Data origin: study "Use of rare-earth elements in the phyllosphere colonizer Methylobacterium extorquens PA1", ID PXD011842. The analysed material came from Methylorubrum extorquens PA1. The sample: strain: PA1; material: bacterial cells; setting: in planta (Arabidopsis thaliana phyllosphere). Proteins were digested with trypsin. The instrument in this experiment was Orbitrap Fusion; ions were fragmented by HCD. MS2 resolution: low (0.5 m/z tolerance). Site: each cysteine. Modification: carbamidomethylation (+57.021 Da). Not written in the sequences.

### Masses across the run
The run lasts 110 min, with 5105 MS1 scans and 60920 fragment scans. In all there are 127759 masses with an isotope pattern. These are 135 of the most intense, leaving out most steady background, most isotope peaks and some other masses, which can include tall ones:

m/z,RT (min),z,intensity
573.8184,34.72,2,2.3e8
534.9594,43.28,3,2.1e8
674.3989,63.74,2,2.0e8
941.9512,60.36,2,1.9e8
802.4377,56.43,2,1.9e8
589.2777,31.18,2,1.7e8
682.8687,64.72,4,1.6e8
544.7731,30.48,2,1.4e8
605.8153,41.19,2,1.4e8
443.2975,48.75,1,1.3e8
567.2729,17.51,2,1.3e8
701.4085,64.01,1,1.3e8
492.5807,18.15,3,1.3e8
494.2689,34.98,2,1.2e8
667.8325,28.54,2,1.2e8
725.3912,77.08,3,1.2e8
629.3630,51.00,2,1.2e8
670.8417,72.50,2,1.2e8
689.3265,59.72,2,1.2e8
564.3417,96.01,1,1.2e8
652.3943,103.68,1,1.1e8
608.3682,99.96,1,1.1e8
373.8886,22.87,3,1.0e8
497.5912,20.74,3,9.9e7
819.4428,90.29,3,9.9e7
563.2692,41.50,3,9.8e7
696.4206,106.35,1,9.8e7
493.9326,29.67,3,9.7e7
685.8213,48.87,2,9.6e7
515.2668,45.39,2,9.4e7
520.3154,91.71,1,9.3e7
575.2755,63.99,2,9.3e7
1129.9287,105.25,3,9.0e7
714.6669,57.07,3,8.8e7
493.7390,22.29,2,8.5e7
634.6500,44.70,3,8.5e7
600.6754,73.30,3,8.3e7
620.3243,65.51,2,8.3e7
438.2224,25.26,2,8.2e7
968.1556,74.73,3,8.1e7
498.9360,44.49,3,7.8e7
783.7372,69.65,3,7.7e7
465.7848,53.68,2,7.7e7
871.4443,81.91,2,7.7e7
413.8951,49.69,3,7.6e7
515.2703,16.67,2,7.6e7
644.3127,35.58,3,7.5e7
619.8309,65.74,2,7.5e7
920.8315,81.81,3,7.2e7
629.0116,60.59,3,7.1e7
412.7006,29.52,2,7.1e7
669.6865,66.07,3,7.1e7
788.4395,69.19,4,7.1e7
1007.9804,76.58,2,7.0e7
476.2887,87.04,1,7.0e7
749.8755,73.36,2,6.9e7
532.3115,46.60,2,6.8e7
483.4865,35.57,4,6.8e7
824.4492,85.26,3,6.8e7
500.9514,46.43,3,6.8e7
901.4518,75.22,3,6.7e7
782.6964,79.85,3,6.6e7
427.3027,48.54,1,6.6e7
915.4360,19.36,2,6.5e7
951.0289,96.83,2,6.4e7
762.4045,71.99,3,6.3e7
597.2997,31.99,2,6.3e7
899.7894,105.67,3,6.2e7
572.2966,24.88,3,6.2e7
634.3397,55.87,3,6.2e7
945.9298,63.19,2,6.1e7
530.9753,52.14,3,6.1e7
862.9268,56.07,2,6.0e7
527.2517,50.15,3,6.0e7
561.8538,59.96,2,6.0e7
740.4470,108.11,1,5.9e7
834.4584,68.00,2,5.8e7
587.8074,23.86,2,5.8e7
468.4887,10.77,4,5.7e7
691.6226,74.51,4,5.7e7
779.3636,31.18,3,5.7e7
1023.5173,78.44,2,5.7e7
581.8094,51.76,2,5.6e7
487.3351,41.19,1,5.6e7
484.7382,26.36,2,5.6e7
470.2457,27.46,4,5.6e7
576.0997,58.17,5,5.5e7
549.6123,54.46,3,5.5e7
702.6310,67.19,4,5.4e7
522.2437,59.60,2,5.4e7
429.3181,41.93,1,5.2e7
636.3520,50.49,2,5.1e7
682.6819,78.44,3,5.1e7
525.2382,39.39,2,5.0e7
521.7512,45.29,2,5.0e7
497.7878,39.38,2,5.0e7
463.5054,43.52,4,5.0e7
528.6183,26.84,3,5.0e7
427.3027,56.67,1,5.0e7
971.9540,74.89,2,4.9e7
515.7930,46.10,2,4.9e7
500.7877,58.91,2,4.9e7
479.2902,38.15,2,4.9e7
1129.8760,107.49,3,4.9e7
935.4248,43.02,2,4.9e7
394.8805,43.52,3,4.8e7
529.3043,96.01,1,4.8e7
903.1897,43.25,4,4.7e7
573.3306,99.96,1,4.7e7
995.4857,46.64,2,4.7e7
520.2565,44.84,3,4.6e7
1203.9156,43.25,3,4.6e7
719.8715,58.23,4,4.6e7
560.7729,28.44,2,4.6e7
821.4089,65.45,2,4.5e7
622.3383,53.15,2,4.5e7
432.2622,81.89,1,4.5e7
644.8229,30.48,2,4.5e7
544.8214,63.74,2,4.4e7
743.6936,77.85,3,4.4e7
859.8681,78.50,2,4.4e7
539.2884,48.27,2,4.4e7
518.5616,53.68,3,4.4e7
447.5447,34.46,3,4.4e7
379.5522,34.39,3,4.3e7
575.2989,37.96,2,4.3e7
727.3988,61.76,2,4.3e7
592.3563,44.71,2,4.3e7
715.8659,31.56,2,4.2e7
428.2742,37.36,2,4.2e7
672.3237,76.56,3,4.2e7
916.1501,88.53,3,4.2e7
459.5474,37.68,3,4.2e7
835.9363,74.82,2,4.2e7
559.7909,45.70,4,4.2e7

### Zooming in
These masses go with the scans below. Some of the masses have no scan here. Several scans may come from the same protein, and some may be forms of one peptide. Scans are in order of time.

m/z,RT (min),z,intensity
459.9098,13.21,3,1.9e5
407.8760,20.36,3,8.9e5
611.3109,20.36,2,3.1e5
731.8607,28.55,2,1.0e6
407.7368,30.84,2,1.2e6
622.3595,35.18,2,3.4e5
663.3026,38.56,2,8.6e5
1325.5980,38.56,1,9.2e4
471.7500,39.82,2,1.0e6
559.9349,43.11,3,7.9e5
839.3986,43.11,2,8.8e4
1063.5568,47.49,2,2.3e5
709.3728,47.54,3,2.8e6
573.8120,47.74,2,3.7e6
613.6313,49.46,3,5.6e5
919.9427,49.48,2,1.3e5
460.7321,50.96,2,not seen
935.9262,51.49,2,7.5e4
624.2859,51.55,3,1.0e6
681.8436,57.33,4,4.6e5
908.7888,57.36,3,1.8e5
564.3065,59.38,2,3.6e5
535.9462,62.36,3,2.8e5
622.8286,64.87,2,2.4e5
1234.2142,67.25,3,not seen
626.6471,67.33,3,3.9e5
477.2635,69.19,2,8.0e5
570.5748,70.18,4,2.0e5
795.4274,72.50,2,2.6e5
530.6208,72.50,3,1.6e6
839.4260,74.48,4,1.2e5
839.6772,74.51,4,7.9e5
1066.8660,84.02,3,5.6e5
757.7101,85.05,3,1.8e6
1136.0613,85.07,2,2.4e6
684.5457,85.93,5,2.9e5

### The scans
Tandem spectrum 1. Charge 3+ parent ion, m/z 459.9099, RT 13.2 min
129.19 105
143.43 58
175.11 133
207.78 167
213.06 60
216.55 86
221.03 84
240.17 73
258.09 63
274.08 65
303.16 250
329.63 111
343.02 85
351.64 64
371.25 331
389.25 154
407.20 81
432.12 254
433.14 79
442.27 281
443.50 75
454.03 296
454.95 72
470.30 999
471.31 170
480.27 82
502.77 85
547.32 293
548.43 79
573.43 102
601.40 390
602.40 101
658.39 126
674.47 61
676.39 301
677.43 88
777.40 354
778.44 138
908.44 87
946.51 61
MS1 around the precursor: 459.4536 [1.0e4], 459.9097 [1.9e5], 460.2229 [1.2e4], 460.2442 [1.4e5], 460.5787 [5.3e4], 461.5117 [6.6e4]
Call: RTLVMTEDEKR
Reliability: 0.99
Protein: ATP-dependent zinc metalloprotease FtsH (ftsH, A0A1S1P8X0, Methylorubrum extorquens)
Peak identities: 470.30 b(4), 601.40 b(5), 777.40 y(6), 371.25 b(3), 676.39 y(5), 454.03 prec-18^3, 547.32 y(4), 303.16 y(2), 471.31 b(4) M+1, 389.25 y(6)^2, 778.44 y(6) M+1, 175.11 y(1), 329.63 y(5)-18^2, 129.19 a(1), 677.43 y(5) M+1, 908.44 y(7), 216.55 y(3)^2, 407.20 b(7)-18^2, 548.43 y(4) M+1, 240.17 b(2)-18, 274.08 y(4)^2, 351.64 b(6)^2, 258.09 b(2), 946.51 b(8)

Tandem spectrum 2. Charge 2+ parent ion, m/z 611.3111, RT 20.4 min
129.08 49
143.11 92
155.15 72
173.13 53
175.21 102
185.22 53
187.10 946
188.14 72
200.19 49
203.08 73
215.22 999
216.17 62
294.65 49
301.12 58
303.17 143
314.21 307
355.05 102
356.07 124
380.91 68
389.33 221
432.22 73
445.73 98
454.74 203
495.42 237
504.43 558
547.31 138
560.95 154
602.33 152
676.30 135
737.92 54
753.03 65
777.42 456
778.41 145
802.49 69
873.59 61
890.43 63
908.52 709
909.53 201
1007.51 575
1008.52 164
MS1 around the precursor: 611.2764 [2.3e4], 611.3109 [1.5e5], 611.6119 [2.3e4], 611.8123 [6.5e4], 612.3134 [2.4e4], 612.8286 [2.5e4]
Relative to scan 1, the neutral mass is about 156.10 Da lighter. Recurring here: that scan's y(1), y(2), y(4), y(5), y(6), y(6)^2 and y(7). Moved by the same mass: scan 1's b(3) to 215.22 (b(2) here), b(4) to 314.21 (b(3) here).
Call: TLVMTEDEKR
Reliability: 0.99
Protein: ATP-dependent zinc metalloprotease FtsH (ftsH, A0A1S1P8X0, Methylorubrum extorquens)
Peak identities: 215.22 b(2), 187.10 a(2), 908.52 y(7), 1007.51 y(8), 504.43 y(8)^2, 777.42 y(6), 314.21 b(3), 495.42 y(8)-18^2, 389.33 y(6)^2, 454.74 y(7)^2, 909.53 y(7) M+1, 1008.52 y(8) M+1, 560.95 y(9)^2, 602.33 prec-18^2, 778.41 y(6) M+1, 303.17 y(2), 547.31 y(4), 676.30 y(5), 175.21 y(1), 445.73 y(7)-18^2, 432.22 y(3), 890.43 y(7)-18

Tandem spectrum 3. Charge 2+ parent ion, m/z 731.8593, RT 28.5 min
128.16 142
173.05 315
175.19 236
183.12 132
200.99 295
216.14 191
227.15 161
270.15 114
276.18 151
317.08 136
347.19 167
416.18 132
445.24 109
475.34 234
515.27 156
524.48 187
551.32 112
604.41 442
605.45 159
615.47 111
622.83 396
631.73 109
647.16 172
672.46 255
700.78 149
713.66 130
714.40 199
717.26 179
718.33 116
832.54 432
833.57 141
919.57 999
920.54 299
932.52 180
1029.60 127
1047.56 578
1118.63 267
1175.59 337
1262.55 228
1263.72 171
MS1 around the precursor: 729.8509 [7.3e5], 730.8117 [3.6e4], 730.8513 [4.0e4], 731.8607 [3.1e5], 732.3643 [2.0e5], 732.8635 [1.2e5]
Call: VTSGAQSDIEQATR
Reliability: 0.99
Protein: ATP-dependent zinc metalloprotease FtsH (ftsH, A0A1S1P8X0, Methylorubrum extorquens)
Peak identities: 919.57 y(8), 1047.56 y(9), 604.41 y(5), 832.54 y(7), 622.83 y(12)-18^2, 1175.59 y(11), 173.05 a(2), 920.54 y(8) M+1, 200.99 b(2), 1118.63 y(10), 175.19 y(1), 475.34 y(4), 1262.55 y(12), 524.48 y(9)^2, 717.26 y(6), 1263.72 y(12) M+1, 347.19 y(3), 605.45 y(5) M+1, 276.18 y(2), 833.57 y(7) M+1, 183.12 b(2)-18, 416.18 b(5), 1029.60 y(9)-18, 270.15 b(3)-18

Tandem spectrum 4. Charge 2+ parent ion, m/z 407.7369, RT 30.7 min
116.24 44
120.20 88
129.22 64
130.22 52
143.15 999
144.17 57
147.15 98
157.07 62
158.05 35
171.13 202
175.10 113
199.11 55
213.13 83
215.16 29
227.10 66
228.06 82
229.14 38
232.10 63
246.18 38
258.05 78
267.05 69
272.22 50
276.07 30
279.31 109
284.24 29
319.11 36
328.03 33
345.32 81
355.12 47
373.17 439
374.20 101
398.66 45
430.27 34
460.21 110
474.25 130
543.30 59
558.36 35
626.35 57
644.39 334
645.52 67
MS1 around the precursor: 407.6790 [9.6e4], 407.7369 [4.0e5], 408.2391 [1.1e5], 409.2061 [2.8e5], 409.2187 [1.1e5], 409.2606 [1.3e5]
Call: GLGLTPEK
Reliability: 0.99
Protein: M20/M25/M40 family metallo-hydrolase (KEC54_04160, A0AAX3WHH0, Methylorubrum extorquens)
Peak identities: 143.15 a(2), 373.17 y(3), 644.39 y(6), 171.13 b(2), 474.25 y(4), 374.20 y(3) M+1, 147.15 y(1), 228.06 b(3), 258.05 y(2)-18, 645.52 y(6) M+1, 626.35 y(6)-18, 355.12 y(3)-18, 276.07 y(2)

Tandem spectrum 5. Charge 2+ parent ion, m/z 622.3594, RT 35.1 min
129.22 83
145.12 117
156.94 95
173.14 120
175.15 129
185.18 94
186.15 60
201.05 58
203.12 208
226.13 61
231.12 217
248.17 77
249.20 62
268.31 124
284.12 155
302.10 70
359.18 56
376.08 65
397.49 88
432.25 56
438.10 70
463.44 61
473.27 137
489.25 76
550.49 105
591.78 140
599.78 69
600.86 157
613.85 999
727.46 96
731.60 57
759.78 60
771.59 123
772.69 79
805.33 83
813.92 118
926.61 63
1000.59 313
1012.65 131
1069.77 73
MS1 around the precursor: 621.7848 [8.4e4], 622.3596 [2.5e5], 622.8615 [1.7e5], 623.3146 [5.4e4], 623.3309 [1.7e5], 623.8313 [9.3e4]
Call: unknown

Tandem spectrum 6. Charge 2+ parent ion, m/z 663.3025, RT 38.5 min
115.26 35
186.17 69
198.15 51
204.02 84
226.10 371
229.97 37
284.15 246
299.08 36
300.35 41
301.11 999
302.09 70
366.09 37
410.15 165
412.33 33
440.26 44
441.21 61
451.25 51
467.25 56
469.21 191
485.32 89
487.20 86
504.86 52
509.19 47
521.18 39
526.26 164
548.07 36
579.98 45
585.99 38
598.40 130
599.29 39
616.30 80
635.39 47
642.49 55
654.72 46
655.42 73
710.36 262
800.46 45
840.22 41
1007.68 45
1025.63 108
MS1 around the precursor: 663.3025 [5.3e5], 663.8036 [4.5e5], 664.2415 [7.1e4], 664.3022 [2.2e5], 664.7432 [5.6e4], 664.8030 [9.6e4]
Call: GSDGGLEPSPQPQG
Reliability: 0.90
Protein: ATP-dependent zinc metalloprotease FtsH (ftsH, A0A1S1P8X0, Methylorubrum extorquens)
Peak identities: 301.11 y(3), 710.36 y(7), 284.15 y(3)-17, 469.21 b(6)-18, 526.26 y(5), 1025.63 b(11), 487.20 b(6), 204.02 y(2), 616.30 b(7), 186.17 y(2)-18, 509.19 y(5)-17, 800.46 b(9), 299.08 b(4)-18

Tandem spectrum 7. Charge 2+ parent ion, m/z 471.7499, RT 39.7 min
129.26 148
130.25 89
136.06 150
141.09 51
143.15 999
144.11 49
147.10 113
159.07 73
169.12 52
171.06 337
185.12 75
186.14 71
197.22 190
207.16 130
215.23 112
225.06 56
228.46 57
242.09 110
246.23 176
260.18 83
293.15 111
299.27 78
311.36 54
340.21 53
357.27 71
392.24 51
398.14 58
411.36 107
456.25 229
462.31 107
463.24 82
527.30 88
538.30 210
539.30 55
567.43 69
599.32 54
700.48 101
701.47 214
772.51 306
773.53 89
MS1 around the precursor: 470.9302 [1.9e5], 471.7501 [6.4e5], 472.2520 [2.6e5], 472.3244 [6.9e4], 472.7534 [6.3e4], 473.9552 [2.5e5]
Call: GLAYYEVK
Reliability: 0.99
Protein: M20/M25/M40 family metallo-hydrolase (KEC54_04160, A0AAX3WHH0, Methylorubrum extorquens)
Peak identities: 143.15 a(2), 171.06 b(2), 772.51 y(6), 701.47 y(5), 538.30 y(4), 246.23 y(2), 136.06 imm. Y, 129.26 y(1)-18, 147.10 y(1), 242.09 b(3), 773.53 y(6) M+1, 357.27 y(3)-18, 539.30 y(4) M+1

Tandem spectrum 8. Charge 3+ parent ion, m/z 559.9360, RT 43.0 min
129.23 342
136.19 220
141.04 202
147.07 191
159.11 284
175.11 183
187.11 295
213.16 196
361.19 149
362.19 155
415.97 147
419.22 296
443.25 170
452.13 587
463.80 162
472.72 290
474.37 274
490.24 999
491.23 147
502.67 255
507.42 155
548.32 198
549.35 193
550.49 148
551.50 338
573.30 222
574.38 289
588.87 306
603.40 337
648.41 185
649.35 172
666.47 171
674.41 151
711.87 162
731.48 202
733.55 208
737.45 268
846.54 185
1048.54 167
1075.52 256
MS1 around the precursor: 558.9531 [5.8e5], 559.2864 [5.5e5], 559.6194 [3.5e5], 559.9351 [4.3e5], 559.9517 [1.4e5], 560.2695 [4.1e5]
Call: ADEWKVDCAIAGSQK
Reliability: 0.99
Protein: Serine--glyoxylate aminotransferase (KEC54_10185, A0AAX3WMZ9, Methylorubrum extorquens)
Peak identities: 490.24 y(5), 129.23 y(1)-18, 603.40 y(6), 588.87 y(11)^2, 419.22 y(4), 187.11 b(2), 737.45 y(13)-18^2, 1075.52 b(9), 502.67 b(8)^2, 147.07 y(1), 1048.54 y(10), 362.19 y(3), 674.41 y(7), 491.23 y(5) M+1

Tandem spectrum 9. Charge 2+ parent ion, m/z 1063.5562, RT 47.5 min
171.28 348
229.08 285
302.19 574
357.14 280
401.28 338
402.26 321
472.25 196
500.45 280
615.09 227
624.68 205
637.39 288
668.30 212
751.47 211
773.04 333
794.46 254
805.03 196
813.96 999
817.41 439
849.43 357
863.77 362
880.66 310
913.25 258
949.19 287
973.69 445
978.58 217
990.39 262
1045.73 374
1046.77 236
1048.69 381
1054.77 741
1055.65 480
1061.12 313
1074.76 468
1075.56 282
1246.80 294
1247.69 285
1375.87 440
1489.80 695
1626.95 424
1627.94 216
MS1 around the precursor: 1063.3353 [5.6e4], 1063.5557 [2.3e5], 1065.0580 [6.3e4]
Call: AVMVVHNETATGVTSNIGAVR
Reliability: 0.99
Protein: Serine--glyoxylate aminotransferase (KEC54_10185, A0AAX3WMZ9, Methylorubrum extorquens)
Peak identities: 813.96 y(16)^2, 1054.77 prec-18^2, 1489.80 y(15), 302.19 b(3), 1074.76 y(11), 973.69 y(10), 1375.87 y(14), 817.41 y(8), 1626.95 y(16), 863.77 y(17)^2, 171.28 b(2), 401.28 b(4), 880.66 b(8), 1246.80 y(13), 637.39 b(6), 1247.69 y(13) M+1, 500.45 b(5), 913.25 y(18)^2, 615.09 y(13)-18^2, 978.58 y(19)^2, 1627.94 y(16) M+1, 751.47 b(7), 805.03 y(16)-18^2, 472.25 a(5)

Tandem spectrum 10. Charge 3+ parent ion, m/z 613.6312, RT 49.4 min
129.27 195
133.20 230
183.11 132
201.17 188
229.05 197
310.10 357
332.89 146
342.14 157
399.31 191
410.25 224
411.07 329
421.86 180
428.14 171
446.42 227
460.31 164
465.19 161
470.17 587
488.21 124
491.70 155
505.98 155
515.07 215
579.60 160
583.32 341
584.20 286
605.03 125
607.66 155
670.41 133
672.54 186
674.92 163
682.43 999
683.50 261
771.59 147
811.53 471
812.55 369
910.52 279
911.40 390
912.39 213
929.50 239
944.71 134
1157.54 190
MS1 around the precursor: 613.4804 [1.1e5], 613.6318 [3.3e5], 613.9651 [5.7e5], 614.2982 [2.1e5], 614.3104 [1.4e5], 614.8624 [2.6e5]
Call: ERIPADCSVEVICYK
Reliability: 0.99
Protein: M20/M25/M40 family metallo-hydrolase (KEC54_04160, A0AAX3WHH0, Methylorubrum extorquens)
Peak identities: 682.43 y(5) or b(6), 470.17 y(3), 811.53 y(6), 911.40 b(8)-18, 310.10 y(2), 583.32 y(4), 910.52 y(7), 929.50 b(8), 515.07 b(9)^2, 912.39 b(8)-18 M+1, 399.31 b(3), 1157.54 y(9) or b(10), 672.54 y(11)^2, 421.86 b(7)^2, 465.19 b(8)^2, 579.60 y(9)^2 or b(10)^2, 607.66 prec-18^3, 505.98 b(9)-18^2

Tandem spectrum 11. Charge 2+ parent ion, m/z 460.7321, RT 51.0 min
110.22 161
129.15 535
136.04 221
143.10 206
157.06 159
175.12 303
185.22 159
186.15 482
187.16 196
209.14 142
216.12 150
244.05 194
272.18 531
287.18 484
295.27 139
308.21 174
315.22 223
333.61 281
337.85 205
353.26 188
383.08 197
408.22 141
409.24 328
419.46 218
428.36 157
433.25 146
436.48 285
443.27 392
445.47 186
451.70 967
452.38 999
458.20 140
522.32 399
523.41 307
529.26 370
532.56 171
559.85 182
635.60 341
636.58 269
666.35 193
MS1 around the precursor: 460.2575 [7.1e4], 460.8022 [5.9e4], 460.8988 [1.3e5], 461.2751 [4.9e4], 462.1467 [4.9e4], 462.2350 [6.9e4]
Call: no reliable match

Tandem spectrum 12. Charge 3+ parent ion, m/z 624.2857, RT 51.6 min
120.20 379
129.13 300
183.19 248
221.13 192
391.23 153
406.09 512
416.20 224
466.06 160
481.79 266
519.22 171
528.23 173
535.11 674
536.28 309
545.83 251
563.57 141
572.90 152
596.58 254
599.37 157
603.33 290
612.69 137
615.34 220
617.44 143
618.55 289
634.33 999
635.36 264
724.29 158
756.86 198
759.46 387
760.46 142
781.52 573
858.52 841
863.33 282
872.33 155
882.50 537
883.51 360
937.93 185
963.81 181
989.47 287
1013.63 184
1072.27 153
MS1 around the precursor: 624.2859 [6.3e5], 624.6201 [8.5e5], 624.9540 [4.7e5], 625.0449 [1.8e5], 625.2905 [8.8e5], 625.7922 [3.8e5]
Call: GASDDKGQVMTFVEACR
Reliability: 0.99
Protein: M20/M25/M40 family metallo-hydrolase (KEC54_04160, A0AAX3WHH0, Methylorubrum extorquens)
Peak identities: 634.33 y(5), 858.52 b(9), 535.11 y(4), 781.52 y(6), 882.50 y(7), 406.09 y(3), 759.46 b(8), 120.20 imm. F, 883.51 y(7) M+1, 536.28 y(4) M+1, 129.13 b(2), 603.33 a(7), 618.55 prec-18^3, 989.47 b(10), 635.36 y(5) M+1, 545.83 b(11)^2, 1013.63 y(8), 872.33 y(15)^2, 391.23 y(6)^2, 760.46 b(8) M+1

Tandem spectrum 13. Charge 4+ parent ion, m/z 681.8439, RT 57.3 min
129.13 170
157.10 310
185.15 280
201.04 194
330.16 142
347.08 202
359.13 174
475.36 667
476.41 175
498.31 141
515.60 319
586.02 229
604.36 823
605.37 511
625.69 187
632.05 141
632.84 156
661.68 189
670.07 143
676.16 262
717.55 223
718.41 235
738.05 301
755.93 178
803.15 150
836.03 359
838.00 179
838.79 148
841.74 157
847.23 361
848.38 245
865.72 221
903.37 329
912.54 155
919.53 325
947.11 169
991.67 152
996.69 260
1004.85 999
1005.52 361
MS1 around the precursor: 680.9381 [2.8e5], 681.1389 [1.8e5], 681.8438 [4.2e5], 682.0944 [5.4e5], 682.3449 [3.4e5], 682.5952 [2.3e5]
Compared with scan 3, the neutral mass is about 1261.64 Da heavier. Shared peaks include that scan's y(4), y(5), y(6) and y(8).
Call: IAEEMIFGKDKVTSGAQSDIEQATR
Reliability: 0.90
Protein: ATP-dependent zinc metalloprotease FtsH (ftsH, A0A1S1P8X0, Methylorubrum extorquens)
Peak identities: 1004.85 b(19)^2, 604.36 y(5), 475.36 y(4), 903.37 b(17)^2, 919.53 y(8), 157.10 a(2) or y(1)-18, 185.15 b(2), 717.55 y(6), 476.41 y(4) M+1, 947.11 b(18)^2, 670.07 b(19)^3, 330.16 y(3)-17, 632.05 y(12)^2 or b(11)^2

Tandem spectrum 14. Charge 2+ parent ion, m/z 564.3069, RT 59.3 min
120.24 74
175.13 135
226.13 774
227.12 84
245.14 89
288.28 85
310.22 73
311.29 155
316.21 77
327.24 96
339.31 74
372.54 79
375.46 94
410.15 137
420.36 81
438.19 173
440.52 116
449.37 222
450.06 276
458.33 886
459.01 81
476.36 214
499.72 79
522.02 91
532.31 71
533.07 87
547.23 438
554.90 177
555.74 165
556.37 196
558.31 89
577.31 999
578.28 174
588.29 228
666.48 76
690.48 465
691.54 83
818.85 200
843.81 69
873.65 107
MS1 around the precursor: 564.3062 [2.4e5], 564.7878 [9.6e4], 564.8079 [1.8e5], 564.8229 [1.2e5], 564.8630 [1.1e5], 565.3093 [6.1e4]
Call: [-17.0265]-QTPQITTSLR
Reliability: 0.99
Protein: M20/M25/M40 family metallo-hydrolase (KEC54_04160, A0AAX3WHH0, Methylorubrum extorquens)
Peak identities: 577.31 y(5), 458.33 y(8)^2, 690.48 y(6), 476.36 y(4), 578.28 y(5) M+1, 438.19 b(4), 410.15 a(4) or y(7)^2, 175.13 y(1), 375.46 y(3), 288.28 y(2), 691.54 y(6) M+1, 420.36 b(4)-18, 310.22 b(3)

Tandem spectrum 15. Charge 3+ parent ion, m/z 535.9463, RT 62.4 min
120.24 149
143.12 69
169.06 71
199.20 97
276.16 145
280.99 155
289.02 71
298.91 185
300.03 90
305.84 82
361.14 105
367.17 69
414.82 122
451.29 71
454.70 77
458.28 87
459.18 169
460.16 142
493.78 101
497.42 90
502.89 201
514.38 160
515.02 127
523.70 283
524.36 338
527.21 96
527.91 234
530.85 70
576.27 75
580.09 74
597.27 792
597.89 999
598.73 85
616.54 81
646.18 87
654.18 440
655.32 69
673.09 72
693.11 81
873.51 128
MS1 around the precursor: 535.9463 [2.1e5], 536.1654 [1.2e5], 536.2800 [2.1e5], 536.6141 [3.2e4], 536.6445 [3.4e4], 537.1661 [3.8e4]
Call: EGLLFEQLDRETR
Reliability: 0.99
Protein: exopolyphosphatase (ppx, A0AAX3WMN5, Methylorubrum extorquens)
Peak identities: 597.27 y(9)^2, 654.18 y(10)^2, 523.70 y(8)^2 or b(9)^2, 459.18 y(7)^2, 514.38 b(9)-18^2, 120.24 imm. F, 276.16 y(2), 169.06 b(2)-18

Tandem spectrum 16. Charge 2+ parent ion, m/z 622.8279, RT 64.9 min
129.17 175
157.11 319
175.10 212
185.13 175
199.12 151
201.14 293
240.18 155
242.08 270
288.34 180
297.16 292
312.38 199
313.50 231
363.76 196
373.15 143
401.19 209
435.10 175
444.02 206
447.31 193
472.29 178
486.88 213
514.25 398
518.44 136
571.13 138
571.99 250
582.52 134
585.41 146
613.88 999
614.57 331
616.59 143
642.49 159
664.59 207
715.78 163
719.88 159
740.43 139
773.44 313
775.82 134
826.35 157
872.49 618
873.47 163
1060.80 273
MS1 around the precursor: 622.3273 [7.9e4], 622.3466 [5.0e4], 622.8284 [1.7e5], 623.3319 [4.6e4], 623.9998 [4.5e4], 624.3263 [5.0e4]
Call: ALGMVMQLPER
Reliability: 0.99
Protein: ATP-dependent zinc metalloprotease FtsH (ftsH, A0A1S1P8X0, Methylorubrum extorquens)
Peak identities: 613.88 prec-18^2, 872.49 y(7), 514.25 y(4), 157.11 a(2), 773.44 y(6), 242.08 b(3), 175.10 y(1), 401.19 y(3), 472.29 b(5), 185.13 b(2), 873.47 y(7) M+1, 642.49 y(5), 826.35 b(8)-18, 373.15 b(4)

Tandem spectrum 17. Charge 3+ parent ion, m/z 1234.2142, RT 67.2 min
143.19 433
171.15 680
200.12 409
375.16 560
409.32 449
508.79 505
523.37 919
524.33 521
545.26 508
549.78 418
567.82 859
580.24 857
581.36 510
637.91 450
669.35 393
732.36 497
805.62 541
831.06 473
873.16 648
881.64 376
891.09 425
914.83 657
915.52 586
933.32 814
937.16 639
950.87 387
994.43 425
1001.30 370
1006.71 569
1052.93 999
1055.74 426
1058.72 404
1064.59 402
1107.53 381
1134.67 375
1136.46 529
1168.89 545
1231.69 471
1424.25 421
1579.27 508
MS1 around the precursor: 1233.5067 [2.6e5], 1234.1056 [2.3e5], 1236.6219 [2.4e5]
Call: unassigned

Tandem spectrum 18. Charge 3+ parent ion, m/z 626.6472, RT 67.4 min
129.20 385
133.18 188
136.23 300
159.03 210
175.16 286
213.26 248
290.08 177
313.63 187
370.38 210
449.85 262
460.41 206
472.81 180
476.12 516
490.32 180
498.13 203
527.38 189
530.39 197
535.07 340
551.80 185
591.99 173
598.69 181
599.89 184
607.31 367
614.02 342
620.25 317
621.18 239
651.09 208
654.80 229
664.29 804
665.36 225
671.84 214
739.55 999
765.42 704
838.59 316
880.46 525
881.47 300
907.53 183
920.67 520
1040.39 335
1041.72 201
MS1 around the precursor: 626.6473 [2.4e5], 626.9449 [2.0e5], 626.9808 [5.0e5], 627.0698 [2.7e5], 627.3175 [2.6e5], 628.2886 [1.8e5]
Call: LKADVVLVCDTGMWDR
Reliability: 0.99
Protein: M20/M25/M40 family metallo-hydrolase (KEC54_04160, A0AAX3WHH0, Methylorubrum extorquens)
Peak identities: 739.55 b(7), 664.29 y(5), 765.42 y(6), 880.46 y(7), 476.12 y(3), 607.31 y(4), 1040.39 y(8), 838.59 b(8), 881.47 y(7) M+1, 175.16 y(1), 665.36 y(5) M+1, 159.03 imm. W, 370.38 b(7)^2, 527.38 b(5), 313.63 b(6)^2, 290.08 y(2)

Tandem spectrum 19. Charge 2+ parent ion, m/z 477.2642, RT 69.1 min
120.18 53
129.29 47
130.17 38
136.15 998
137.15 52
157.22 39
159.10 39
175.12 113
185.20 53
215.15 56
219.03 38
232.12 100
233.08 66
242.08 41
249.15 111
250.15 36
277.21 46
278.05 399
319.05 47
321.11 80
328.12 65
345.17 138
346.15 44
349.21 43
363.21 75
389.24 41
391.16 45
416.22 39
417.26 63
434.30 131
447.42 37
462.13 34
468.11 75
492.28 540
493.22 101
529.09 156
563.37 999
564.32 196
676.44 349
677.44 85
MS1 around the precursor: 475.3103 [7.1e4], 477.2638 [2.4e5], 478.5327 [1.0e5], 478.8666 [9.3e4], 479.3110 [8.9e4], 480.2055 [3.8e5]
Call: GGYLAFLGR
Reliability: 0.99
Protein: Putative glycosyl transferase (TK0001_4369, A0A1P8QW98, Methylorubrum extorquens)
Peak identities: 563.37 y(5), 136.15 imm. Y, 492.28 y(4), 278.05 b(3), 676.44 y(6), 564.32 y(5) M+1, 345.17 y(3), 434.30 a(5), 175.12 y(1), 493.22 y(4) M+1, 232.12 y(2), 677.44 y(6) M+1, 363.21 a(4), 328.12 y(3)-17, 215.15 y(2)-17, 120.18 imm. F, 391.16 b(4), 462.13 b(5)

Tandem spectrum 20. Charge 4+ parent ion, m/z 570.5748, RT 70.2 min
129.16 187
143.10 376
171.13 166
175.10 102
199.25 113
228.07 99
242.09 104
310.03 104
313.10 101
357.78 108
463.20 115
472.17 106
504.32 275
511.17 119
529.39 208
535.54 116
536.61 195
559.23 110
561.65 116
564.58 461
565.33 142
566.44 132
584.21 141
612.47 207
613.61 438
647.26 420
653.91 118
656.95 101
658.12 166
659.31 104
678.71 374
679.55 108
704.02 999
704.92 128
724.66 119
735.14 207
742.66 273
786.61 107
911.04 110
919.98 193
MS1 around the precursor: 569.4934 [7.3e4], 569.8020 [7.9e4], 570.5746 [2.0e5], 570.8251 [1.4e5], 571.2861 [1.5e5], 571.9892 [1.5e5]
Call: GLGLTPEKFLGPIGLKEPAGER
Reliability: 0.99
Protein: M20/M25/M40 family metallo-hydrolase (KEC54_04160, A0AAX3WHH0, Methylorubrum extorquens)
Peak identities: 704.02 y(20)^3, 613.61 y(17)^3, 647.26 y(18)^3, 143.10 a(2), 742.66 y(14)^2, 529.39 y(5), 612.47 y(12)^2, 919.98 y(17)^2, 171.13 b(2), 658.12 y(6), 584.21 y(11)^2, 535.54 y(10)^2 or b(16)-18^3, 786.61 y(7), 175.10 y(1), 228.07 b(3)

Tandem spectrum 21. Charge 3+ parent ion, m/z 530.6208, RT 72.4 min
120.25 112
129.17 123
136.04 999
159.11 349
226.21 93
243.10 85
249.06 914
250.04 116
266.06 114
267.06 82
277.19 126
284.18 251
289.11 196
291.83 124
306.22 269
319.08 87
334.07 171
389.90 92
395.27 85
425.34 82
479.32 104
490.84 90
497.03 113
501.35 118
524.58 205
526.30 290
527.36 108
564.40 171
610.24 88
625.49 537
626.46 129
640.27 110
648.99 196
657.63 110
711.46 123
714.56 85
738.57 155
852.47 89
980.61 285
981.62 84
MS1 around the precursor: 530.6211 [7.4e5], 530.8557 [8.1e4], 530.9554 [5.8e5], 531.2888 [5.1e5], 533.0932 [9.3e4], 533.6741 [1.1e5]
Call: YIWFNQIVIEHK
Reliability: 0.99
Protein: Copper-binding protein (KEC54_10450, A0AAX3WNX9, Methylorubrum extorquens)
Peak identities: 136.04 imm. Y, 249.06 a(2), 625.49 y(5), 159.11 imm. W, 526.30 y(4), 980.61 y(8), 284.18 y(2), 564.40 y(9)^2, 738.57 y(6), 626.46 y(5) M+1, 277.19 b(2), 129.17 y(1)-18, 120.25 imm. F, 657.63 y(10)^2, 527.36 y(4) M+1, 490.84 y(8)^2, 852.47 b(6), 610.24 b(4), 395.27 y(3)-18, 981.62 y(8) M+1

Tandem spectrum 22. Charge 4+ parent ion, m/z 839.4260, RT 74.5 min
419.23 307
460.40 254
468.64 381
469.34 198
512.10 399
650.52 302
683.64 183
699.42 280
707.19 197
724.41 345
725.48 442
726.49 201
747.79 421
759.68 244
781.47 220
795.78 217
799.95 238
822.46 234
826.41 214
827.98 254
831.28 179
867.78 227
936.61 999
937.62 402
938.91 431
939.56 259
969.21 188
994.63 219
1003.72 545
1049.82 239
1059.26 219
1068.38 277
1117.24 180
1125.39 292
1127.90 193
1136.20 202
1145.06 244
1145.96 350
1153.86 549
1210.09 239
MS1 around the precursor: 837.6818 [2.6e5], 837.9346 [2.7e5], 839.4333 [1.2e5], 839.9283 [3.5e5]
Call: RQNLPDLVLGNEEGNDFVVENKDIELEAGK
Reliability: 0.90
Protein: Copper-binding protein (KEC54_10450, A0AAX3WNX9, Methylorubrum extorquens)
Peak identities: 936.61 b(8), 1153.86 y(21)^2, 1003.72 y(18)^2, 938.91 y(17)^2, 937.62 b(8) M+1, 724.41 b(6), 419.23 b(7)^2, 1125.39 y(20)^2, 1068.38 y(19)^2, 827.98 b(22)^3, 1210.09 y(22)^2, 1049.82 b(9), 1059.26 y(19)-18^2, 994.63 y(18)-18^2

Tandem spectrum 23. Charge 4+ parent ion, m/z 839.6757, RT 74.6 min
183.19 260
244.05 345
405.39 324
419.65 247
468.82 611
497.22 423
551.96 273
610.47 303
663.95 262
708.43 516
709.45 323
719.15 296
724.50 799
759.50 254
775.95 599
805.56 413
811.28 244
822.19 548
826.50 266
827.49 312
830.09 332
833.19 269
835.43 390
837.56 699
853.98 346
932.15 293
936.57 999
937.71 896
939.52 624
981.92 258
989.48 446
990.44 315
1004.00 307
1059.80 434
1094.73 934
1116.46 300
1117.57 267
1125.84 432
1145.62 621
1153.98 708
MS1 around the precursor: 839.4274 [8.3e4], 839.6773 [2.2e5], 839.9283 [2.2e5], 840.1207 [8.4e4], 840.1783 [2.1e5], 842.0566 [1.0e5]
Compared with scan 22, the neutral mass is about 1.00 Da heavier. Shared peaks include that scan's b(6), b(7)^2, b(8), y(18)^2, y(20)^2 and y(21)^2.
Call: RQNLPDLVLGNEEGNDFVVEN[+0.9840]KDIELEAGK
Reliability: 0.60
Lower-ranked matches: RQNLPDLVLGNEEGN[+0.9840]DFVVENKDIELEAGK 0.15; RQNLPDLVLGNEEGNDFVVENKDIELEAGK via the M+1 peak 0.05
Protein: Copper-binding protein (KEC54_10450, A0AAX3WNX9, Methylorubrum extorquens), if the peptide is right
Peak identities, assuming the first: 936.57 b(8), 724.50 b(6), 1153.98 y(21)^2, 837.56 b(7), 939.52 y(17)^2, 468.82 b(8)^2, 1125.84 y(20)^2, 835.43 prec-18^4, 853.98 y(15)^2, 1004.00 y(18)^2, 663.95 y(18)-18^3, 759.50 y(7), 419.65 b(7)^2

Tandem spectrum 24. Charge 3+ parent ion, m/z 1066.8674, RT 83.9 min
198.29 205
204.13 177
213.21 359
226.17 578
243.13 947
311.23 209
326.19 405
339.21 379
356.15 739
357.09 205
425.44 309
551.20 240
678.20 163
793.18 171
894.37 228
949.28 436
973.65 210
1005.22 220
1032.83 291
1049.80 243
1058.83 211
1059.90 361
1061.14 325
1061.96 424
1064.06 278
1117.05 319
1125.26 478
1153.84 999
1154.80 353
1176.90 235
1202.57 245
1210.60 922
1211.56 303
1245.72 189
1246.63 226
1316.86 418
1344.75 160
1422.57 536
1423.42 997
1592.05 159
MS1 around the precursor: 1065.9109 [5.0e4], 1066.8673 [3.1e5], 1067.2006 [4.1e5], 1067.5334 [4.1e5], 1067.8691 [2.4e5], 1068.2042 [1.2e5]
Call: QNLPDLVLGNEEGNDFVVENKDIELEAGK
Reliability: 0.90
Protein: Copper-binding protein (KEC54_10450, A0AAX3WNX9, Methylorubrum extorquens)
Peak identities: 1153.84 y(21)^2, 243.13 b(2), 356.15 b(3), 226.17 b(2)-17, 1422.57 y(26)^2, 1125.26 y(20)^2, 339.21 b(3)-17, 551.20 b(5)-17, 357.09 b(3) M+1, 1245.72 y(11), 204.13 y(2), 1344.75 y(12)

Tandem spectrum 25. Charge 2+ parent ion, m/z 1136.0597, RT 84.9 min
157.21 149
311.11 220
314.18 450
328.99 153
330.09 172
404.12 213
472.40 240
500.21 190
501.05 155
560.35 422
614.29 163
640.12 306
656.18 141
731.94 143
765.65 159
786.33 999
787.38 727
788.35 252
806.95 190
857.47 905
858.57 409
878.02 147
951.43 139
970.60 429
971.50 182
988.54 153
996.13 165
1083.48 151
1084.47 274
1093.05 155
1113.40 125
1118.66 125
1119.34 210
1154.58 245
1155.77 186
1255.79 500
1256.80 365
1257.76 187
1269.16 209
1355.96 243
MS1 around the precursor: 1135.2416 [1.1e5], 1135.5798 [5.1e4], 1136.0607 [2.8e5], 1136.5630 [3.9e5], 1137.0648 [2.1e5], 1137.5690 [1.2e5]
Call: SPEWNSDTVTAILAPEGVDAAK
Reliability: 0.99
Protein: Serine--glyoxylate aminotransferase (KEC54_10185, A0AAX3WMZ9, Methylorubrum extorquens)
Peak identities: 786.33 y(8), 857.47 y(9), 1255.79 y(13), 314.18 b(3), 970.60 y(10), 560.35 y(6), 858.57 y(9) M+1, 1256.80 y(13) M+1, 1154.58 y(12), 472.40 a(4), 404.12 y(4), 500.21 b(4), 1155.77 y(12) M+1, 971.50 y(10) M+1, 614.29 b(5), 988.54 a(9), 1083.48 y(11), 157.21 a(2)

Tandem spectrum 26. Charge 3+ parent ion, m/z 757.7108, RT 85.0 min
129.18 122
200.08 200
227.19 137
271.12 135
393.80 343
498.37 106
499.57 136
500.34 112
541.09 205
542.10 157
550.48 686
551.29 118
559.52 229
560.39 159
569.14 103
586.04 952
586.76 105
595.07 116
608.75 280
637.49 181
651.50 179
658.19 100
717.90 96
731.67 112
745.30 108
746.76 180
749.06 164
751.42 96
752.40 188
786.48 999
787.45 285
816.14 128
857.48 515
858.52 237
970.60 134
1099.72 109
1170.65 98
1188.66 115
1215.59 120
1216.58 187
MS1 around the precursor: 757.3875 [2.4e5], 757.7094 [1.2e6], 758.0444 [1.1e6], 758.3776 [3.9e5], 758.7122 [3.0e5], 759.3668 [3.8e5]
The same neutral mass as scan 25, in a different charge state and at about the same time. Shared peaks include that scan's y(6), y(8), y(9) and y(10).
Call: SPEWNSDTVTAILAPEGVDAAK
Reliability: 0.90
Protein: Serine--glyoxylate aminotransferase (KEC54_10185, A0AAX3WMZ9, Methylorubrum extorquens)
Peak identities: 786.48 y(8), 586.04 b(11)-18^2, 857.48 y(9), 393.80 y(8)^2, 787.45 y(8) M+1, 858.52 y(9) M+1, 559.52 b(10)^2, 651.50 b(12)^2, 560.39 y(6), 970.60 y(10), 129.18 y(1)-18, 595.07 b(11)^2, 1188.66 b(11)

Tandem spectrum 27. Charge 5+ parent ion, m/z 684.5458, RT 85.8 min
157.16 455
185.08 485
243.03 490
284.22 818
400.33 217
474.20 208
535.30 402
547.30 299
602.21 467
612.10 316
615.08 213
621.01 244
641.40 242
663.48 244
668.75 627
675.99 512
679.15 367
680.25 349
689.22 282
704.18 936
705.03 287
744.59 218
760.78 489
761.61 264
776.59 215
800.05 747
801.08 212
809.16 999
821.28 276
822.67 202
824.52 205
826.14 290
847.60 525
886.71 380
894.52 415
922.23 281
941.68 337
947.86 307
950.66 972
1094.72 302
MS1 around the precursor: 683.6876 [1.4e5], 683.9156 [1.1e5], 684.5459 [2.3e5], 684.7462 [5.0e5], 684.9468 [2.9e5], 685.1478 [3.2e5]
Call: EIHGGGPPDHLEFDDPGEIAIEFVAIKPGAYK
Reliability: 0.90
Protein: Copper-binding protein (KEC54_10450, A0AAX3WNX9, Methylorubrum extorquens)
Peak identities: 809.16 b(15)^2, 950.66 b(18)^2, 704.18 y(13)^2, 847.60 y(8), 243.03 b(2), 535.30 y(5), 612.10 y(11)^2, 547.30 y(10)^2, 663.48 y(6), 776.59 y(7), 474.20 y(9)^2

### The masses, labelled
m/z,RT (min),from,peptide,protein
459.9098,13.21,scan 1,RTLVMTEDEKR,ftsH
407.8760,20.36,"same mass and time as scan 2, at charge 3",TLVMTEDEKR,ftsH
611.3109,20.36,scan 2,TLVMTEDEKR,ftsH
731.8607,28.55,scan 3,VTSGAQSDIEQATR,ftsH
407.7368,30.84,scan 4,GLGLTPEK,M20/M25/M40 family metallo-hydrolase (A0AAX3WHH0)
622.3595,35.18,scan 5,not assigned,-
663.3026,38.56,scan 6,GSDGGLEPSPQPQG,ftsH
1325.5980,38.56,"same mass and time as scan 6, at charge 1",GSDGGLEPSPQPQG,ftsH
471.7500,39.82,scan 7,GLAYYEVK,M20/M25/M40 family metallo-hydrolase (A0AAX3WHH0)
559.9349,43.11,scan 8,ADEWKVDCAIAGSQK,Serine--glyoxylate aminotransferase (A0AAX3WMZ9)
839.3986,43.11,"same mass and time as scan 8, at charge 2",ADEWKVDCAIAGSQK,Serine--glyoxylate aminotransferase (A0AAX3WMZ9)
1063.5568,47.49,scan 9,AVMVVHNETATGVTSNIGAVR,Serine--glyoxylate aminotransferase (A0AAX3WMZ9)
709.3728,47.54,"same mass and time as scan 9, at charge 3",AVMVVHNETATGVTSNIGAVR,Serine--glyoxylate aminotransferase (A0AAX3WMZ9)
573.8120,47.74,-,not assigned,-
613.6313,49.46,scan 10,ERIPADCSVEVICYK,M20/M25/M40 family metallo-hydrolase (A0AAX3WHH0)
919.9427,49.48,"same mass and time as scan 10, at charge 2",ERIPADCSVEVICYK,M20/M25/M40 family metallo-hydrolase (A0AAX3WHH0)
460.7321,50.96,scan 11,not assigned,-
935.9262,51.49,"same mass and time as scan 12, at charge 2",GASDDKGQVMTFVEACR,M20/M25/M40 family metallo-hydrolase (A0AAX3WHH0)
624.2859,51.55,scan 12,GASDDKGQVMTFVEACR,M20/M25/M40 family metallo-hydrolase (A0AAX3WHH0)
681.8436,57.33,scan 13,IAEEMIFGKDKVTSGAQSDIEQATR,ftsH
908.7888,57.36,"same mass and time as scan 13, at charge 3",IAEEMIFGKDKVTSGAQSDIEQATR,ftsH
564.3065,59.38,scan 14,[-17.0265]-QTPQITTSLR,M20/M25/M40 family metallo-hydrolase (A0AAX3WHH0)
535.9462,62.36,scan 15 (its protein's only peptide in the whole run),EGLLFEQLDRETR,ppx (rests on one peptide)
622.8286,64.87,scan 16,ALGMVMQLPER,ftsH
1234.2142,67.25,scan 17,not assigned,-
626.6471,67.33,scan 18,LKADVVLVCDTGMWDR,M20/M25/M40 family metallo-hydrolase (A0AAX3WHH0)
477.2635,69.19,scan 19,GGYLAFLGR,Putative glycosyl transferase (A0A1P8QW98)
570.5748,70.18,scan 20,GLGLTPEKFLGPIGLKEPAGER,M20/M25/M40 family metallo-hydrolase (A0AAX3WHH0)
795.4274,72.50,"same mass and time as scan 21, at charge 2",YIWFNQIVIEHK,Copper-binding protein (A0AAX3WNX9)
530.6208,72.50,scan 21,YIWFNQIVIEHK,Copper-binding protein (A0AAX3WNX9)
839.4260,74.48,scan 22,RQNLPDLVLGNEEGNDFVVENKDIELEAGK,Copper-binding protein (A0AAX3WNX9)
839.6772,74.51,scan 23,RQNLPDLVLGNEEGNDFVVEN[+0.9840]KDIELEAGK (uncertain),"Copper-binding protein (A0AAX3WNX9), if the peptide is right"
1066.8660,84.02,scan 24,QNLPDLVLGNEEGNDFVVENKDIELEAGK,Copper-binding protein (A0AAX3WNX9)
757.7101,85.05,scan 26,SPEWNSDTVTAILAPEGVDAAK,Serine--glyoxylate aminotransferase (A0AAX3WMZ9)
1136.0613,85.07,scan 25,SPEWNSDTVTAILAPEGVDAAK,Serine--glyoxylate aminotransferase (A0AAX3WMZ9)
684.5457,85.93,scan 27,EIHGGGPPDHLEFDDPGEIAIEFVAIKPGAYK,Copper-binding protein (A0AAX3WNX9)

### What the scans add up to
- Scans 1, 2, 3, 6, 13 and 16: 6 peptides of ATP-dependent zinc metalloprotease FtsH (ftsH, A0A1S1P8X0, Methylorubrum extorquens). These scans cover residues 403-413, 446-456, 478-502 and 629-642 of its 642 residues.
- Scans 4, 7, 10, 12, 14, 18 and 20: 7 peptides of M20/M25/M40 family metallo-hydrolase (KEC54_04160, A0AAX3WHH0, Methylorubrum extorquens). These scans cover residues 122-138, 177-210, 270-291 and 354-368 of its 461 residues.
- Scans 8, 9, 25 and 26: 3 peptides of Serine--glyoxylate aminotransferase (KEC54_10185, A0AAX3WMZ9, Methylorubrum extorquens). These scans cover residues 140-160, 187-201 and 304-325 of its 402 residues.
- Scans 21, 22, 24 and 27: 4 peptides of Copper-binding protein (KEC54_10450, A0AAX3WNX9, Methylorubrum extorquens). These scans cover residues 30-59 and 83-126 of its 144 residues. Scan 23 may belong here too.